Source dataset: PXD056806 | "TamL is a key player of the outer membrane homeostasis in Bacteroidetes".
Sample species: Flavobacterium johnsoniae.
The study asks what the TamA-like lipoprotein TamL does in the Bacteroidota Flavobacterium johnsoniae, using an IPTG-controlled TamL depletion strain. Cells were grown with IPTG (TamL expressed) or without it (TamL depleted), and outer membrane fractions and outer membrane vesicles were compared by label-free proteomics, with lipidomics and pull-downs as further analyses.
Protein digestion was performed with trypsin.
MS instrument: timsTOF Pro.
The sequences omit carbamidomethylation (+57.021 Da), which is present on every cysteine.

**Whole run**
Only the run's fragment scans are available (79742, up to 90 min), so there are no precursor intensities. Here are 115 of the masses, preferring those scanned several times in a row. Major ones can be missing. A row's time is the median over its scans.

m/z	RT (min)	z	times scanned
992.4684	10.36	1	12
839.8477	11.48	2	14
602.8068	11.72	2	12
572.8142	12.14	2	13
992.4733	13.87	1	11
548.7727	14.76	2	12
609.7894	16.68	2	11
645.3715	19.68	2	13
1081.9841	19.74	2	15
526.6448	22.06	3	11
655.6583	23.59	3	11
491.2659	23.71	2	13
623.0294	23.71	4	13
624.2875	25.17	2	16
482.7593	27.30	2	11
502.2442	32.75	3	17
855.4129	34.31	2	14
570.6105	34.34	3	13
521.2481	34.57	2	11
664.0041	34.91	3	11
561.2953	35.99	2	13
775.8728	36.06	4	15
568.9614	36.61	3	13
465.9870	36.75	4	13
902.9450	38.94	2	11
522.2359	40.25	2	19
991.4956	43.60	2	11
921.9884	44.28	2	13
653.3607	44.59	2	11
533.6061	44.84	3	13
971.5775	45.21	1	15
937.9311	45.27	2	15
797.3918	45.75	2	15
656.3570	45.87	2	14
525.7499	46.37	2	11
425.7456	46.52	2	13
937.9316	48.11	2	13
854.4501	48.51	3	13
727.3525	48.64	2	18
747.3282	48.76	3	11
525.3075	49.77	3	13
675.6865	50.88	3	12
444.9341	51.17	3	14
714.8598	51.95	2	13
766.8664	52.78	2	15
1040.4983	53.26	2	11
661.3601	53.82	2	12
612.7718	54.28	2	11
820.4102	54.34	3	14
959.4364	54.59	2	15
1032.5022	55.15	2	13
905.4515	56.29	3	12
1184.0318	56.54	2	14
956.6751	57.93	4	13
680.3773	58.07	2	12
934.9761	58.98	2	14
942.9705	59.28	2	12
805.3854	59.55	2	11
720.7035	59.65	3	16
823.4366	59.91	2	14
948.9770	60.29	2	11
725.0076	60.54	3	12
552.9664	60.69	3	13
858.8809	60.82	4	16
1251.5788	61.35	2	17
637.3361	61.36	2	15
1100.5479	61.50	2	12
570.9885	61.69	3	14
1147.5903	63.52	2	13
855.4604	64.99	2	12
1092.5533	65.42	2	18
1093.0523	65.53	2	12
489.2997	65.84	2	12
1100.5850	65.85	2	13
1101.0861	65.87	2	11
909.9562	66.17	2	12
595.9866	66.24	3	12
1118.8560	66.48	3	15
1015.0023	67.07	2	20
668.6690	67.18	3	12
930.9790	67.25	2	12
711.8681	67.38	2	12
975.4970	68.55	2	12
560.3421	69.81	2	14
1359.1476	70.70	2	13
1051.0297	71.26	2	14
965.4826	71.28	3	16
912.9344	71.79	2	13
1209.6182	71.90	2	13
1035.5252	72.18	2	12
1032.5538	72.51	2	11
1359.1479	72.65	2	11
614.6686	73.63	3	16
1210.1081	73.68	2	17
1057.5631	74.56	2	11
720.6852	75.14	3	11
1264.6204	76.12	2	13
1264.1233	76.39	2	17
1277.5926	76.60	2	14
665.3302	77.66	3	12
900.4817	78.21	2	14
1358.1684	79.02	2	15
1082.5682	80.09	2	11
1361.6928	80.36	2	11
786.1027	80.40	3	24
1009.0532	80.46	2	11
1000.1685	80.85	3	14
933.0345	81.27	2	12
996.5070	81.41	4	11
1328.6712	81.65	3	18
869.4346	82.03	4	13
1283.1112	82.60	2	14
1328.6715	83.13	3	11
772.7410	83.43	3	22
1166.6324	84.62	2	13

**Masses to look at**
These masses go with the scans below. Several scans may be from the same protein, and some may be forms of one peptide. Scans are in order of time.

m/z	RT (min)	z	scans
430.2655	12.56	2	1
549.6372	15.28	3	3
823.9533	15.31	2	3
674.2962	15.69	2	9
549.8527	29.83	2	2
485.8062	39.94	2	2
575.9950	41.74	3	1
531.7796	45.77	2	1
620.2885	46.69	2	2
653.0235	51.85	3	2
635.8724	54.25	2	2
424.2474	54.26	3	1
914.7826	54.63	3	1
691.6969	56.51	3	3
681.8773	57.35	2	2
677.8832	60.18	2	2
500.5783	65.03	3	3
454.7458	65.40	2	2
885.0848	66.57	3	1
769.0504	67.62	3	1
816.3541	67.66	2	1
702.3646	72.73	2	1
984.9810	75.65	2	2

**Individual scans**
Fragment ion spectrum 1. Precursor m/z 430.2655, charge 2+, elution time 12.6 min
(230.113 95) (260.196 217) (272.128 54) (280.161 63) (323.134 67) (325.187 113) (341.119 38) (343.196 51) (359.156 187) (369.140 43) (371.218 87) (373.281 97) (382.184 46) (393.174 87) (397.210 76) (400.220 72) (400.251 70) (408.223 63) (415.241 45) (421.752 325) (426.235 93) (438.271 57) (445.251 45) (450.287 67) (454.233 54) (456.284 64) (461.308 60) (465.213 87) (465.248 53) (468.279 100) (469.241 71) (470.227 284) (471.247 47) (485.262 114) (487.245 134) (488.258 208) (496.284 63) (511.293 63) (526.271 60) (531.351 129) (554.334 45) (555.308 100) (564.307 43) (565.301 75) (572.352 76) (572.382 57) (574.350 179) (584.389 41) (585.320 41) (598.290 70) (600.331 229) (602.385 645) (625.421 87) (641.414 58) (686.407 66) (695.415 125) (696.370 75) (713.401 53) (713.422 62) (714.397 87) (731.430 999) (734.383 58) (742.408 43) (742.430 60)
Peak assignments:
731.430 y7
602.385 y6
421.752 precursor-NH3++
470.227 b5-NH3
600.331 b6
260.196 y2
359.156 internal-EAAS
487.245 b5
531.351 y5
695.415 b7-H2O
373.281 y3
230.113 internal-AAS
714.397 y7-NH3
400.220 b4
469.241 b5-H2O
713.422 b7
343.196 internal-AASI
Candidate peptides: {"KEAASILK": "99%"}
Protein: Ribonuclease Y (rny, A5FNQ7)

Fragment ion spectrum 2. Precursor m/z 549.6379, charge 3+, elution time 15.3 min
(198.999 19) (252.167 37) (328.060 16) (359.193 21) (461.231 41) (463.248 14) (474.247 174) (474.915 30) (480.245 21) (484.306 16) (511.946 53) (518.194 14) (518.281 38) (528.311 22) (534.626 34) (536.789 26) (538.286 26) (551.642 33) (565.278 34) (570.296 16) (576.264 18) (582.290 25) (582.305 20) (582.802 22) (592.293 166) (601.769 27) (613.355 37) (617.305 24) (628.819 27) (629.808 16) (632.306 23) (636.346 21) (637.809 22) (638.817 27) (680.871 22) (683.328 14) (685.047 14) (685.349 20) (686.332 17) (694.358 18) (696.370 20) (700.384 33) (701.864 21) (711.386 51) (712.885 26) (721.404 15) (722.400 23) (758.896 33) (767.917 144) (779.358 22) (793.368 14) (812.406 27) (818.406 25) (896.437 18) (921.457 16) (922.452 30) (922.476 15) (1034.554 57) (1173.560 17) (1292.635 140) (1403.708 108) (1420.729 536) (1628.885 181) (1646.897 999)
Peak assignments:
1646.897 precursor
1420.729 y12
474.247 y12+++
592.293 y5
1292.635 y11
1403.708 y12-NH3
1034.554 y9
511.946 y13+++
461.231 y8++
613.355 b5
700.384 b12++
758.896 y13-NH3++
528.311 b9++
637.809 y11-H2O++
582.802 y10++ iso1
359.193 y3-NH3
636.346 b11++
701.864 y12-H2O++
582.305 y10++
484.306 b4
921.457 y8
463.248 y4
Candidate peptides: {"LLKEELSNKESQTK": "99%"}
Protein: ATP synthase subunit b (atpF, A5FL32)

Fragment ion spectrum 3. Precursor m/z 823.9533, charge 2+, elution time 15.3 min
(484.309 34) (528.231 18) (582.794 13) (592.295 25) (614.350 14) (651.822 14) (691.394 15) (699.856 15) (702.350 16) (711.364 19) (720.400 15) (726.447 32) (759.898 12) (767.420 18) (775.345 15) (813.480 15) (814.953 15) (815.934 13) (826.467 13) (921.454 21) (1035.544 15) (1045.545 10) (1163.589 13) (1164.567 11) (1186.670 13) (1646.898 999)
Same neutral mass as scan 2, in a different charge state and at about the same time. Shared peaks include that scan's b4, y5 and y8.
Peak assignments:
1646.898 precursor
484.309 b4
726.447 b6
592.295 y5
921.454 y8
767.420 y13++
702.350 y12-NH3++
720.400 y6
813.480 b7
814.953 precursor-H2O++
1163.589 y10
Candidate peptides: {"LLKEELSNKESQTK": "90%"}
Protein: ATP synthase subunit b (atpF, A5FL32)

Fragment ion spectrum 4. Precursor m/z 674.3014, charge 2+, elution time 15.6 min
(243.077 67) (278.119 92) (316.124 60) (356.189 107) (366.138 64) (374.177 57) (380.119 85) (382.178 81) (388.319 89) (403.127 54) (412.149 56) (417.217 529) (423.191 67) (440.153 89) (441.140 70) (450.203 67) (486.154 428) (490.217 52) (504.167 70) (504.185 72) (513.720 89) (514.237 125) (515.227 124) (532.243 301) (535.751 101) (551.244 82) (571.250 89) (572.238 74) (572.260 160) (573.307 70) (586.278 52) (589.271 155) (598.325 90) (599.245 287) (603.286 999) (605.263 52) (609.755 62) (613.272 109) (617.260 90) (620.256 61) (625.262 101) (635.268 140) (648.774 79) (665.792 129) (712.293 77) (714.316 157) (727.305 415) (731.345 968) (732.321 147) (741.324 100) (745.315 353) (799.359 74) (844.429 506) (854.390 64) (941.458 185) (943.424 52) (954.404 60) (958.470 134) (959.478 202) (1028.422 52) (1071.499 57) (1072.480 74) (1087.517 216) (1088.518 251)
Peak assignments:
603.286 y5
731.345 y6
417.217 y3
844.429 y7
727.305 b6-H2O
745.315 b6
532.243 y4
599.245 b5-H2O
1088.518 y9 iso1
1087.517 y9
941.458 y8-NH3
714.316 y6-NH3
958.470 y8
665.792 precursor-NH3++
514.237 y4-H2O
515.227 y4-NH3
535.751 y9-NH3++
617.260 b5
504.167 b4
243.077 b2-H2O
Candidate peptides: {"EMENLQADNQR": "99%"}
Protein: ATP synthase subunit b (atpF, A5FL32)

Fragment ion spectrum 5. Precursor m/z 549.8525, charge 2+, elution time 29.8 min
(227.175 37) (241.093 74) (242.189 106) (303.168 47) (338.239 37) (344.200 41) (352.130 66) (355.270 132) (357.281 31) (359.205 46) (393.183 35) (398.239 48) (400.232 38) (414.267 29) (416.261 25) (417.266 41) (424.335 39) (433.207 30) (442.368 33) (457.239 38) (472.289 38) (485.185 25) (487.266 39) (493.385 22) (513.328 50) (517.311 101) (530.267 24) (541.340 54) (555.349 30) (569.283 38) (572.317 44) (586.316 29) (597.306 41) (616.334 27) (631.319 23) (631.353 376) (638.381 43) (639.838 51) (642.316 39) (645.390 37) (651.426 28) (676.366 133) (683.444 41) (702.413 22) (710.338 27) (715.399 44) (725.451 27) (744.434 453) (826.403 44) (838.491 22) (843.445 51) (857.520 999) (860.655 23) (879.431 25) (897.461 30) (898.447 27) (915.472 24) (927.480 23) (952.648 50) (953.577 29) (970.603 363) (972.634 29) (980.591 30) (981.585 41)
Peak assignments:
857.520 y7
744.434 y6
631.353 y5
970.603 y8
355.270 b3
242.189 b2
517.311 y4
541.340 precursor-NH3++
683.444 b6
457.239 internal-NTIQ
227.175 internal-II
338.239 b3-NH3
953.577 y8-NH3
416.261 y3
Candidate peptides: {"KIIINTIQR": "99%"}
Protein: Ribonuclease Y (rny, A5FNQ7)

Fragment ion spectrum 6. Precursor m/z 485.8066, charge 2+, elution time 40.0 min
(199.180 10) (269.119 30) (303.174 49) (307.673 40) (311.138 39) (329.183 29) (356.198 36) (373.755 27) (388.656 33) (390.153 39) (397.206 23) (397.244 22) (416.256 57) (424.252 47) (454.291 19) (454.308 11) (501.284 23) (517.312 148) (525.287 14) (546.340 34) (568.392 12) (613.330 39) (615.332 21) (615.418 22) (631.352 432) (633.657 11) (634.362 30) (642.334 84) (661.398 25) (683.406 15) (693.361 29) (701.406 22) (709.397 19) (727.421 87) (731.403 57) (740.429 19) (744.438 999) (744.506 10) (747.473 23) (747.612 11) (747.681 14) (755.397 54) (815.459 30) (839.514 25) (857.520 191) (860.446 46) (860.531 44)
Relative to scan 5, the neutral mass is about 128.09 Da lighter. Recurring here: that scan's y3, y4, y5, y6 and y7.
Peak assignments:
744.438 y6
631.352 y5
857.520 y7
517.312 y4
727.421 y6-NH3
416.256 y3
303.174 y2
613.330 y5-H2O
329.183 internal-INT
839.514 y7-H2O
454.308 b4
199.180 a2
Candidate peptides: {"IIINTIQR": "99%"}
Protein: Ribonuclease Y (rny, A5FNQ7)

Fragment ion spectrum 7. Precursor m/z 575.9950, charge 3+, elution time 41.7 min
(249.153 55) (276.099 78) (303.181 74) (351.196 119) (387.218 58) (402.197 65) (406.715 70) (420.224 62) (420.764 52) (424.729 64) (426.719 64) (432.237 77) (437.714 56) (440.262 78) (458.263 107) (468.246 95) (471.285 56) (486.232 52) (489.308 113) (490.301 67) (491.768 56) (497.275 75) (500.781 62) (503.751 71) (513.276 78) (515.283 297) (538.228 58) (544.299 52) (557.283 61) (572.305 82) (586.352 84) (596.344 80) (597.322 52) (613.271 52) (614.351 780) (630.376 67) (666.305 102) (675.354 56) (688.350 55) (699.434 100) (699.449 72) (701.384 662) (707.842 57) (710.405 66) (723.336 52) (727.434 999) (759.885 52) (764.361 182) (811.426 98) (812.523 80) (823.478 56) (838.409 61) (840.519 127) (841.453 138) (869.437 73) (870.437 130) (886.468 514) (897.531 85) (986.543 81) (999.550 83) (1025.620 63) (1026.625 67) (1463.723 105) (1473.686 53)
Peak assignments:
727.434 b7
614.351 b6
701.384 y6
886.468 y8
515.283 b5
840.519 b8
351.196 y6++
489.308 y4
811.426 y7-H2O
586.352 a6
999.550 y9
596.344 b6-H2O
812.523 a8
497.275 b5-H2O
869.437 y8-NH3
406.715 y7-NH3++
710.405 b7-NH3
402.197 b4
491.768 y9-NH3++
420.764 b8++
597.322 b6-NH3
Candidate peptides: {"KGSEIVLIGQPDVKDK": "99%"}
Protein: Cytochrome bd-I ubiquinol oxidase subunit 1 apoprotein (SAMN05444388_102450, A0A1M5JAS4)

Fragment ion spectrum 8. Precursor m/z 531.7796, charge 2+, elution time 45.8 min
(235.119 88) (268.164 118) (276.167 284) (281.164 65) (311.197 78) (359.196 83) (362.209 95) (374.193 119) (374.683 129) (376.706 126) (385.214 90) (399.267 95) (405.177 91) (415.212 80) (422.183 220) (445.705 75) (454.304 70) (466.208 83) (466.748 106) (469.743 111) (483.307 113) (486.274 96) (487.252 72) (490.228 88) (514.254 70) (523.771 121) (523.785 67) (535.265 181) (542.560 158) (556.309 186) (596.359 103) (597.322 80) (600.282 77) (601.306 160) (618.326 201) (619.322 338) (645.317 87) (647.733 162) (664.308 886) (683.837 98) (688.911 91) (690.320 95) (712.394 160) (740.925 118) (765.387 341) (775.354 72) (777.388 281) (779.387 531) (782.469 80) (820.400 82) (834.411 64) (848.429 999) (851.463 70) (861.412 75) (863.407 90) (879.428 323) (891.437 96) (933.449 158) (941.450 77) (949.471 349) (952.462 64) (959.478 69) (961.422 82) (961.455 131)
Peak assignments:
848.429 y7
664.308 y5
949.471 y8
777.388 y6
422.183 y3
535.265 y4
268.164 b3-H2O
399.267 b4
Candidate peptides: {"LTALELSCR": "90%"}
Protein: Phosphate-selective porin O and P (Fjoh_0105, A5FNS6)

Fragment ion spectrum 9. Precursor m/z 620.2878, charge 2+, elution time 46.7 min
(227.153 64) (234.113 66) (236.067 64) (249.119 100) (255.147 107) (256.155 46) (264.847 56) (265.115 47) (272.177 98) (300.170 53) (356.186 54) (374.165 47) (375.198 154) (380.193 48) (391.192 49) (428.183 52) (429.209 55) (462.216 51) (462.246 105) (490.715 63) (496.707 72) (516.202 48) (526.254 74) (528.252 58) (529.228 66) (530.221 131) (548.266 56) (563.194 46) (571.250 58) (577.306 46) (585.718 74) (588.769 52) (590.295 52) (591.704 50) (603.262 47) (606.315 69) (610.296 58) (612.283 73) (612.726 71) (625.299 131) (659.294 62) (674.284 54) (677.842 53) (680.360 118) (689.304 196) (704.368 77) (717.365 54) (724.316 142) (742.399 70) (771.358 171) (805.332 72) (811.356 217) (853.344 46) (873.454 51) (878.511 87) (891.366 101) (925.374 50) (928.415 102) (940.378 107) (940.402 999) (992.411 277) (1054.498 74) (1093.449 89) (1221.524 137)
Peak assignments:
940.402 y8
811.356 y7
375.198 y3
724.316 y6
272.177 a2
429.209 b3
300.170 b2
Candidate peptides: {"WIESDSFAER": "90%"}
Protein: ribonucleoside-diphosphate reductase (SAMN05444388_11142, A0A1M7EVJ5)

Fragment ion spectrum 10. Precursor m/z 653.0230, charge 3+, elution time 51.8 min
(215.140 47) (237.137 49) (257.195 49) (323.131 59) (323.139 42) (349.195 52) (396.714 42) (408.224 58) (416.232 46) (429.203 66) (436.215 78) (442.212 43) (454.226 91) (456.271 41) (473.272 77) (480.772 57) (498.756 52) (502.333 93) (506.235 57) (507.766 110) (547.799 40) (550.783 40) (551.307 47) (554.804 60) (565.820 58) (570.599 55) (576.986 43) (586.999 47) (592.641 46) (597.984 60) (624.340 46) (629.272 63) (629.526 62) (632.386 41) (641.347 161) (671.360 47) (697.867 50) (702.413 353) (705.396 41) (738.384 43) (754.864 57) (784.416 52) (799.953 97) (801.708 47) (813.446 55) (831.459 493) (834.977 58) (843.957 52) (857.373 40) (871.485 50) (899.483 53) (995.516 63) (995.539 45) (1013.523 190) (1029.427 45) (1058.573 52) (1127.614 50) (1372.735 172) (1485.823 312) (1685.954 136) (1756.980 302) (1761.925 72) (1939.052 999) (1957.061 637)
Peak assignments:
1957.061 precursor
831.459 y7
702.413 y6
1485.823 y13
1756.980 y16
1013.523 b10
1372.735 y12
1685.954 y15
799.953 y14++
502.333 y4
454.226 b5-H2O
995.516 b10-H2O
554.804 b11-H2O++
813.446 y7-H2O
899.483 b9
498.756 b10-NH3++
1058.573 y9
871.485 a9
257.195 y2-H2O
416.232 y7++
Candidate peptides: {"EAASILKDANLEAENIKK": "99%"}
Protein: Ribonuclease Y (rny, A5FNQ7)

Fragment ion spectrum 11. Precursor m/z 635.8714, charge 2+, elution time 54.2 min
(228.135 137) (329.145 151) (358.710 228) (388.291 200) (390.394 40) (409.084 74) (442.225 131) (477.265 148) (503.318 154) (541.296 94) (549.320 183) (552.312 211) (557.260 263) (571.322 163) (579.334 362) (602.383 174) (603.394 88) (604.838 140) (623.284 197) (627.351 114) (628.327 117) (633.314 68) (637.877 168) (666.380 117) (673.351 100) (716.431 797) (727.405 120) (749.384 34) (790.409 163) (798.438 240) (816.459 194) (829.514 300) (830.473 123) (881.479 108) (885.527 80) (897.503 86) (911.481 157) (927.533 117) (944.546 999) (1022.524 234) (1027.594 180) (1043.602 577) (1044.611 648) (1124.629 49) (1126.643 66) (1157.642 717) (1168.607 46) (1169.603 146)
Peak assignments:
944.546 y8
716.431 y6
1157.642 y10
1044.611 y9 iso1
1043.602 y9
579.334 y10++
829.514 y7
388.291 y3
602.383 y5
503.318 y4
329.145 internal-NVD
228.135 b2
442.225 b4
927.533 y8-NH3
627.351 precursor-NH3++
1124.629 b10
Candidate peptides: {"INVDLNVDKLK": "99%"}
Protein: Putative auto-transporter adhesin, head GIN domain (SAMN05444388_101928, A0A1M5HMU5)

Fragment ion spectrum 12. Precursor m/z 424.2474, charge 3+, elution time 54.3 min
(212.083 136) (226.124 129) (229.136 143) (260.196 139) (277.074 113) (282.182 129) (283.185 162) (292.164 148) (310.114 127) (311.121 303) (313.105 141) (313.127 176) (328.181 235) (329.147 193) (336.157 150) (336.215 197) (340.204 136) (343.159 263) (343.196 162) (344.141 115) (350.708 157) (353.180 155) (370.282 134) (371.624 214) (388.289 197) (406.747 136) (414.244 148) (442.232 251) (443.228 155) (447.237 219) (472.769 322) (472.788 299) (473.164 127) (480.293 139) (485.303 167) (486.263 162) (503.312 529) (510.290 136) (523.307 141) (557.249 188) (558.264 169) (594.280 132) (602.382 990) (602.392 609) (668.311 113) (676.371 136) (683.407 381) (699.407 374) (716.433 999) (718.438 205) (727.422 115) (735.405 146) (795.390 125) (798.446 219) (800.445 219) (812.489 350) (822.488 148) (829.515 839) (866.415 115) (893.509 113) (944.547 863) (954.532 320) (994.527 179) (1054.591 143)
Same neutral mass as scan 11, in a different charge state and at about the same time. The peaks in common include that scan's b4, y3, y4, y5, y6, y7 and y8.
Peak assignments:
716.433 y6
602.382 y5
944.547 y8
829.515 y7
503.312 y4
699.407 y6-NH3
812.489 y7-NH3
472.769 y8++
343.159 internal-DLN
442.232 b4
388.289 y3
994.527 b9-NH3
485.303 y4-H2O
343.196 internal-VDK
260.196 y2
406.747 y7-NH3++
370.282 y3-H2O
866.415 b8-NH3
Candidate peptides: {"INVDLNVDKLK": "90%"}
Protein: Putative auto-transporter adhesin, head GIN domain (SAMN05444388_101928, A0A1M5HMU5)

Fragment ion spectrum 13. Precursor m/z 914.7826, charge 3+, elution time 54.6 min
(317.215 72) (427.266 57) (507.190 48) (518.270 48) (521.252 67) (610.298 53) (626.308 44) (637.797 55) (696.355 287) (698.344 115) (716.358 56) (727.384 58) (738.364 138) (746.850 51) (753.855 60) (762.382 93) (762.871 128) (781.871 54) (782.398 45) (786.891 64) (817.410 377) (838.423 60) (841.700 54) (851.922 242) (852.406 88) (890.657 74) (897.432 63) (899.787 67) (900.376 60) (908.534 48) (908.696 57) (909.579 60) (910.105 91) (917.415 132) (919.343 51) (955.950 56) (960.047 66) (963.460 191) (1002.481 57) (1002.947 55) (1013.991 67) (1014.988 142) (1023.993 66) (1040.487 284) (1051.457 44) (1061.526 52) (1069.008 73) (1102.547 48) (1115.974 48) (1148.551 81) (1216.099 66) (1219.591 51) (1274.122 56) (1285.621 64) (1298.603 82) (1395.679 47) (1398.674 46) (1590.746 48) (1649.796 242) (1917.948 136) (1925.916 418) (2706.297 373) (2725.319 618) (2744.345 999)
Peak assignments:
1925.916 y17
817.410 b8
696.355 y6
1040.487 y9
851.922 b16++
963.460 y17++
1014.988 b19-H2O++
738.364 b14++
1917.948 b18
698.344 y12++
762.382 y13++
1298.603 b24++
317.215 y3
1013.991 y18++
1023.993 b19++
897.432 b9-NH3
753.855 y13-NH3++
427.266 b4
716.358 b7
610.298 b12++
1061.526 b10
1219.591 b12
1395.679 y12
Candidate peptides: {"AKNIDSSTPFGTQQNLNTESYEGIK": "99%"}
Protein: Glutamate synthase domain-containing protein 2 (SAMN05444388_105155, A0A1M5NX10)

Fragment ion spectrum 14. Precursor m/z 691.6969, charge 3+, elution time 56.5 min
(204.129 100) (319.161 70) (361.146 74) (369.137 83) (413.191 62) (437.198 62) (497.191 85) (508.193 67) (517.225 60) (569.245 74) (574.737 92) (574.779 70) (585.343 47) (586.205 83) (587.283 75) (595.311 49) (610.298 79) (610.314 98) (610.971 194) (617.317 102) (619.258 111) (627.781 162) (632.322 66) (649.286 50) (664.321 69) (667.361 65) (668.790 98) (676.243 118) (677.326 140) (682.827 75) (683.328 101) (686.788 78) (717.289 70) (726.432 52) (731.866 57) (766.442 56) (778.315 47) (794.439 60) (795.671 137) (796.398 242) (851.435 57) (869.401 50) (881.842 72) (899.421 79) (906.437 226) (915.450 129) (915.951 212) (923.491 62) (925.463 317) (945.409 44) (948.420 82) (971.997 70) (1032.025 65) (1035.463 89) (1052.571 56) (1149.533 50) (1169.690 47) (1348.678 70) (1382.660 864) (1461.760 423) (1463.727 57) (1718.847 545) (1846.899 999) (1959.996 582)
Peak assignments: none
Candidate peptides: no reliable match

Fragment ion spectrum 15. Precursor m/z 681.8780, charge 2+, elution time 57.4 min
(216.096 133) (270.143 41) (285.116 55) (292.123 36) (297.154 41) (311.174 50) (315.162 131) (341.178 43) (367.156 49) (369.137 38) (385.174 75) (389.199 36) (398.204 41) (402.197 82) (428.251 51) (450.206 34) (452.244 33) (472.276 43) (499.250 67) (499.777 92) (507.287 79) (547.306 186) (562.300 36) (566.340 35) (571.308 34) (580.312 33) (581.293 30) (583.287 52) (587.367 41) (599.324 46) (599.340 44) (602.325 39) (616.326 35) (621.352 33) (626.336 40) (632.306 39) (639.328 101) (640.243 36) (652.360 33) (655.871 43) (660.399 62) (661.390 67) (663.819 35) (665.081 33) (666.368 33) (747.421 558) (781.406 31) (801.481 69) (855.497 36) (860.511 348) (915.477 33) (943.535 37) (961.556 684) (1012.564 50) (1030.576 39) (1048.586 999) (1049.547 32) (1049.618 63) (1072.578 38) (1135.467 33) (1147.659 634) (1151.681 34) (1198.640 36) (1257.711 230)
Peak assignments:
1048.586 y10
961.556 y9
1147.659 y11
747.421 y7
860.511 y8
1257.711 y12-H2O
547.306 y5
216.096 b2
315.162 b3
402.197 b4
385.174 b4-NH3
660.399 y6
472.276 y9-H2O++
297.154 b3-H2O
1030.576 y10-H2O
943.535 y9-H2O
389.199 internal-STLS
1198.640 b12-H2O
616.326 b6
Candidate peptides: {"SQVSTLSLSIAEK": "99%"}
Protein: ATP synthase subunit b (atpF, A5FL32)

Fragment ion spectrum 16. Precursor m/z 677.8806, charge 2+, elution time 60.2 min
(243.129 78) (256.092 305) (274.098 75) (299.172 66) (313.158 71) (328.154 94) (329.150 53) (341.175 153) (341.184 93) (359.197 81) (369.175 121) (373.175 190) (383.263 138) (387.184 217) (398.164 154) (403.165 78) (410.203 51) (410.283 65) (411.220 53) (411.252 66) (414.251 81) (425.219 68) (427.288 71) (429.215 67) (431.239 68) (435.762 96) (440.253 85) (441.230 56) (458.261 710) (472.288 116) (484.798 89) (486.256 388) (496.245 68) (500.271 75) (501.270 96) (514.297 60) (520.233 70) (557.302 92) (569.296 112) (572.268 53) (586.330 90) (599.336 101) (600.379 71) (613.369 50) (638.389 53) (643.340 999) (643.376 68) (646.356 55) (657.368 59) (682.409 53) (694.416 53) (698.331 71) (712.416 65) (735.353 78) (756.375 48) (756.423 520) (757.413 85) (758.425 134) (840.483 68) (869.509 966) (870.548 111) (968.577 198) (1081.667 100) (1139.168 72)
Peak assignments:
643.340 y6
869.509 y8
458.261 y4
756.423 y7
486.256 b5
256.092 b3-H2O
387.184 b4
968.577 y9
398.164 internal-GQPD
383.263 internal-VLIG
369.175 b4-H2O
569.296 y5-NH3
599.336 b6
1081.667 y10
586.330 y5
484.798 y9++
440.253 y4-H2O
274.098 b3
299.172 internal-IGQ
712.416 b7
441.230 y4-NH3
694.416 b7-H2O
Candidate peptides: {"GSEIVLIGQPDVK": "99%"}
Protein: Cytochrome bd-I ubiquinol oxidase subunit 1 apoprotein (SAMN05444388_102450, A0A1M5JAS4)

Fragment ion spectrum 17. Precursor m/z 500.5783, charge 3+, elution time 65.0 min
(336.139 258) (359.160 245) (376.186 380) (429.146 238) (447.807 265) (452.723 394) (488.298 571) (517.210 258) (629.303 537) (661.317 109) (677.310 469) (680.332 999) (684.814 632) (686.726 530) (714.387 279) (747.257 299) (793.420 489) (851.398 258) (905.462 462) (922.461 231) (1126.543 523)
Peak assignments:
680.332 y5
684.814 y11-H2O++
629.303 y10++
1126.543 y9
793.420 y6
677.310 b11++
452.723 y7-H2O++
376.186 y9+++
336.139 internal-MGF
922.461 y7
Candidate peptides: {"IEMGFEIDRFDK": "99%"}
Protein: Phosphate-selective porin O and P (Fjoh_0105, A5FNS6)

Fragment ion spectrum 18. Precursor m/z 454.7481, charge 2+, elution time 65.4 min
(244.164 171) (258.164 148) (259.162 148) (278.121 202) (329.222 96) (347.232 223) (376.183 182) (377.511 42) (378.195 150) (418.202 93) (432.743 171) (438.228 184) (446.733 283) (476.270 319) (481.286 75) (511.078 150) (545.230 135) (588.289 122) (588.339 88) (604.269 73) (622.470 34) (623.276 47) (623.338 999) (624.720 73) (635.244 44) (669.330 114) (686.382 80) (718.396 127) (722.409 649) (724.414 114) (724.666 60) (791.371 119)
Peak assignments:
623.338 y5
722.409 y6
476.270 y4
347.232 y3
258.164 a2
329.222 y3-H2O
Candidate peptides: {"WVFELSK": "99%"}
Protein: Phosphate-selective porin O and P (Fjoh_0105, A5FNS6)

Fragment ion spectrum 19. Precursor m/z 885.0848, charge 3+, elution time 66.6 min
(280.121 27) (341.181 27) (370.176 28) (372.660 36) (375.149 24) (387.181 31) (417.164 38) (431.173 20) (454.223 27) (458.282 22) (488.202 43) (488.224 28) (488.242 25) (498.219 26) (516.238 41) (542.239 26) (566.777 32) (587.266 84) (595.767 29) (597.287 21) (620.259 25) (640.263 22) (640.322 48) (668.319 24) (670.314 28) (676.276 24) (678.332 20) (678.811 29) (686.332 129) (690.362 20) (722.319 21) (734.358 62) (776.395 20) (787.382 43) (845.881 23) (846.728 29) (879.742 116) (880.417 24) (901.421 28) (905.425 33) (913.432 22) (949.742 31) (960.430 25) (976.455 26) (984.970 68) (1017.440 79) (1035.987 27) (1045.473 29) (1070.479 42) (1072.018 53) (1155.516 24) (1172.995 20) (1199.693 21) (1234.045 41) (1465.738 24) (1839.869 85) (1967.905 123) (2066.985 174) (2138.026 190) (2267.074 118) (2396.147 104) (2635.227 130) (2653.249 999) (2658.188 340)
Peak assignments:
2653.249 precursor
2138.026 y19
2066.985 y18
686.332 b7
1967.905 y17
2267.074 y20
2396.147 y21
587.266 b6
640.322 y11++
516.238 b5
417.164 internal-GTEE
905.425 y8
566.777 y10++
387.181 b4
498.219 b5-H2O
668.319 b7-H2O
1465.738 y13
776.395 y7
Candidate peptides: {"VGTEEAVENCVSVFNIESDDVKGR": "90%"}
Protein: Ribonuclease Y (rny, A5FNQ7)

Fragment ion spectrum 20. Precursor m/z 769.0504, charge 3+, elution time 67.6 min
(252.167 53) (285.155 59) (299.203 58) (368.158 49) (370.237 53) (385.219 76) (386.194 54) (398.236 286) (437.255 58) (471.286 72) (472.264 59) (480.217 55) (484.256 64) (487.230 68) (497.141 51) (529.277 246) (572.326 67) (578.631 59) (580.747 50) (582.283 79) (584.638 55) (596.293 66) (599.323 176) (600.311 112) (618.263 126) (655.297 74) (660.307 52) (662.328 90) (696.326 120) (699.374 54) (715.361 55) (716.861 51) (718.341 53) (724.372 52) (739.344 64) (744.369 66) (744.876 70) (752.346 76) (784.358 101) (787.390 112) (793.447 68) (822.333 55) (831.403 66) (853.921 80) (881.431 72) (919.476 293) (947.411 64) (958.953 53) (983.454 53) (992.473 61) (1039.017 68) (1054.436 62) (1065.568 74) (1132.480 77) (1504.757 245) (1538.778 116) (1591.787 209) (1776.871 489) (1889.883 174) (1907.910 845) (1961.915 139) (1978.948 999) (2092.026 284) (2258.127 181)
Peak assignments:
1978.948 y19
1907.910 y18
1776.871 y17
398.236 b5
2092.026 y20
529.277 b6
1504.757 y14
1591.787 y15
1889.883 y18-H2O
1961.915 y19-NH3
600.311 b7
787.390 y15-H2O++
784.358 b9-NH3
385.219 y3
744.876 y14-NH3++ iso1
572.326 a7
744.369 y14-NH3++
715.361 y13-H2O++
724.372 y13++
Candidate peptides: {"GGVLAMANSGPATNGSQFFITHK": "90%"}
Protein: peptidylprolyl isomerase (ppiB, Q8KRN2)

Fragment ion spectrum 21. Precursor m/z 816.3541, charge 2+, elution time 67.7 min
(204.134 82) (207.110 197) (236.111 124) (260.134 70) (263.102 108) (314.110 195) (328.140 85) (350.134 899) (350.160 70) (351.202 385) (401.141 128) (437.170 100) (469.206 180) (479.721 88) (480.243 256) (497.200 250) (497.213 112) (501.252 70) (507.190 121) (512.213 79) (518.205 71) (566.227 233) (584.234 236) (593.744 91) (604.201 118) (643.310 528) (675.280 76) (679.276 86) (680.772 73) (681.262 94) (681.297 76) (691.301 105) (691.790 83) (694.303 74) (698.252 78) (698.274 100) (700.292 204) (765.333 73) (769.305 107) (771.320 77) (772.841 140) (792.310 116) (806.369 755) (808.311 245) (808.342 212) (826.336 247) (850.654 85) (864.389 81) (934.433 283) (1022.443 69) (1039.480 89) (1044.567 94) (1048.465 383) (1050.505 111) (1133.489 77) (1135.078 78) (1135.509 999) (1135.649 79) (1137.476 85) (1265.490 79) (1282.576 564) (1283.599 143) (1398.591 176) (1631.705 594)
Peak assignments:
1135.509 y9
350.134 b3
806.369 y6
1631.705 precursor
1282.576 y10
643.310 y5
351.202 y3
1048.465 y8
934.433 y7
480.243 y4
497.200 b4
826.336 b7
808.311 b7-H2O
584.234 b5
566.227 b5-H2O
207.110 a2
469.206 a4
772.841 y12++
263.102 internal-FD
698.274 b6
681.262 b6-NH3
204.134 y2
Candidate peptides: {"SFDFSNQYYEFGK": "99%"}
Protein: Phosphate-selective porin O and P (Fjoh_0105, A5FNS6)

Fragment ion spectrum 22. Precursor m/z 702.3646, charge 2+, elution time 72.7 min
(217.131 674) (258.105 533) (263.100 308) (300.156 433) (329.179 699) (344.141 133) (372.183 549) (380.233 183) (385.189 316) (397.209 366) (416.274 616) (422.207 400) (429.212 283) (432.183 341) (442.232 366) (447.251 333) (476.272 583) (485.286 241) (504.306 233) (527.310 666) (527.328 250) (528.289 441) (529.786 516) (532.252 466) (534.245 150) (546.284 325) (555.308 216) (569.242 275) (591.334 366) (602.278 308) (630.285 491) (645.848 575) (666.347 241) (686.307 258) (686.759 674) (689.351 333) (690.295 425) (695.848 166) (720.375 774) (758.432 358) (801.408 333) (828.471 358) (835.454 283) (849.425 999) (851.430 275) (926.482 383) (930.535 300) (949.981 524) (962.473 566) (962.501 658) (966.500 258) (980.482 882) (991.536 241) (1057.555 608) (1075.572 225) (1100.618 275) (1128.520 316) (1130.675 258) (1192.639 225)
Peak assignments:
849.425 y7
720.375 y6
962.501 y8
1057.555 y9-H2O
258.105 b3
529.786 y9-NH3++
300.156 internal-DAL
442.232 b5
591.334 y5
666.347 b7-H2O
1075.572 y9
555.308 b6
Candidate peptides: {"AADALLEEMTIAR": "99%"}
Protein: Uncharacterized zinc-type alcohol dehydrogenase-like protein (SAMN05444388_104292, A0A1M6UQY6)

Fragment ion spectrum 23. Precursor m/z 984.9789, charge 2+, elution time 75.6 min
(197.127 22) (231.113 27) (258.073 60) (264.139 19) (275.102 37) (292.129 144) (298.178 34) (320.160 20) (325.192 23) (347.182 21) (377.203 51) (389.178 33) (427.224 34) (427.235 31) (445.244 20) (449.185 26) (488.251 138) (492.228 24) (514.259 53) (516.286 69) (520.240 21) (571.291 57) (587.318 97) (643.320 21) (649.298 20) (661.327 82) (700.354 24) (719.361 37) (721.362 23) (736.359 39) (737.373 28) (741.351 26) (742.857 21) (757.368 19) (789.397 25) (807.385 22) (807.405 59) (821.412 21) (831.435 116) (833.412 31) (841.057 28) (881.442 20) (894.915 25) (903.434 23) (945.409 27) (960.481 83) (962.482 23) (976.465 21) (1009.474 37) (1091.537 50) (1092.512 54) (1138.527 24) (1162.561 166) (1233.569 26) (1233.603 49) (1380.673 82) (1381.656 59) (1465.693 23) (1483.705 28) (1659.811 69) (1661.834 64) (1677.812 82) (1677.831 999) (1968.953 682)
Peak assignments:
1677.831 y15
1968.953 precursor
1162.561 y10
292.129 b2
488.251 b4
831.435 y7
587.318 internal-PVTFAA
960.481 y8
661.327 y5
1380.673 y12
516.286 internal-PVTFA
1659.811 y15-H2O
807.405 b7
571.291 b5-H2O
514.259 y4
377.203 y3
1091.537 y9
1233.603 y11
736.359 b6
275.102 b2-NH3
1009.474 b9
298.178 internal-PVT
389.178 b3
741.351 y13++
789.397 b7-H2O
1138.527 b10
903.434 y16++
197.127 internal-PV
976.465 precursor-NH3++
643.320 y5-H2O
320.160 internal-TFA
445.244 internal-PVTF
264.139 a2
Candidate peptides: {"YQPVTFAAMEGIFHTEK": "99%"}
Protein: Cytochrome bd-I ubiquinol oxidase subunit 1 apoprotein (SAMN05444388_102450, A0A1M5JAS4)

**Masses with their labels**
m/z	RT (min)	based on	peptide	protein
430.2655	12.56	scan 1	KEAASILK	rny
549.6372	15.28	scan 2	LLKEELSNKESQTK	atpF
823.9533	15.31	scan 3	LLKEELSNKESQTK	atpF
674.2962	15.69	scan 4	EMENLQADNQR	atpF
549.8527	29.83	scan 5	KIIINTIQR	rny
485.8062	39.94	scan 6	IIINTIQR	rny
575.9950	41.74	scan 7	KGSEIVLIGQPDVKDK	Cytochrome bd-I ubiquinol oxidase subunit 1 apoprotein (A0A1M5JAS4)
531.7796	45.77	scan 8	LTALELSCR	Phosphate-selective porin O and P (A5FNS6)
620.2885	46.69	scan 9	WIESDSFAER	ribonucleoside-diphosphate reductase (A0A1M7EVJ5)
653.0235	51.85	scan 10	EAASILKDANLEAENIKK	rny
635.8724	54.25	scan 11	INVDLNVDKLK	Putative auto-transporter adhesin, head GIN domain (A0A1M5HMU5)
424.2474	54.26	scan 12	INVDLNVDKLK	Putative auto-transporter adhesin, head GIN domain (A0A1M5HMU5)
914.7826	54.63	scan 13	AKNIDSSTPFGTQQNLNTESYEGIK	Glutamate synthase domain-containing protein 2 (A0A1M5NX10)
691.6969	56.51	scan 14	no label	-
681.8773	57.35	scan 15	SQVSTLSLSIAEK	atpF
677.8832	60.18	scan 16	GSEIVLIGQPDVK	Cytochrome bd-I ubiquinol oxidase subunit 1 apoprotein (A0A1M5JAS4)
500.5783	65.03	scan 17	IEMGFEIDRFDK	Phosphate-selective porin O and P (A5FNS6)
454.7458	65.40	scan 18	WVFELSK	Phosphate-selective porin O and P (A5FNS6)
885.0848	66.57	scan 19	VGTEEAVENCVSVFNIESDDVKGR	rny
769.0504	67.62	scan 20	GGVLAMANSGPATNGSQFFITHK	ppiB
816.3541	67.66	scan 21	SFDFSNQYYEFGK	Phosphate-selective porin O and P (A5FNS6)
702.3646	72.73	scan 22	AADALLEEMTIAR	Uncharacterized zinc-type alcohol dehydrogenase-like protein (A0A1M6UQY6)
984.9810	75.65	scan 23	YQPVTFAAMEGIFHTEK	Cytochrome bd-I ubiquinol oxidase subunit 1 apoprotein (A0A1M5JAS4)

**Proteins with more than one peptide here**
- Scans 1, 5, 6, 10 and 19: 5 peptides of Ribonuclease Y (rny, A5FNQ7). These scans cover residues 37-55 and 191-223 of its 519 residues.
- Scans 2, 3, 4 and 15: 3 peptides of ATP synthase subunit b (atpF, A5FL32). These scans cover residues 59-69 and 128-154 of its 166 residues.
- Scans 7, 16 and 23: 3 peptides of Cytochrome bd-I ubiquinol oxidase subunit 1 apoprotein (SAMN05444388_102450, A0A1M5JAS4). These scans cover residues 261-293 of its 461 residues.
- Scans 8, 17, 18 and 21: 4 peptides of Phosphate-selective porin O and P (Fjoh_0105, A5FNS6). These scans cover residues 150-162, 213-219, 308-316 and 350-361 of its 382 residues.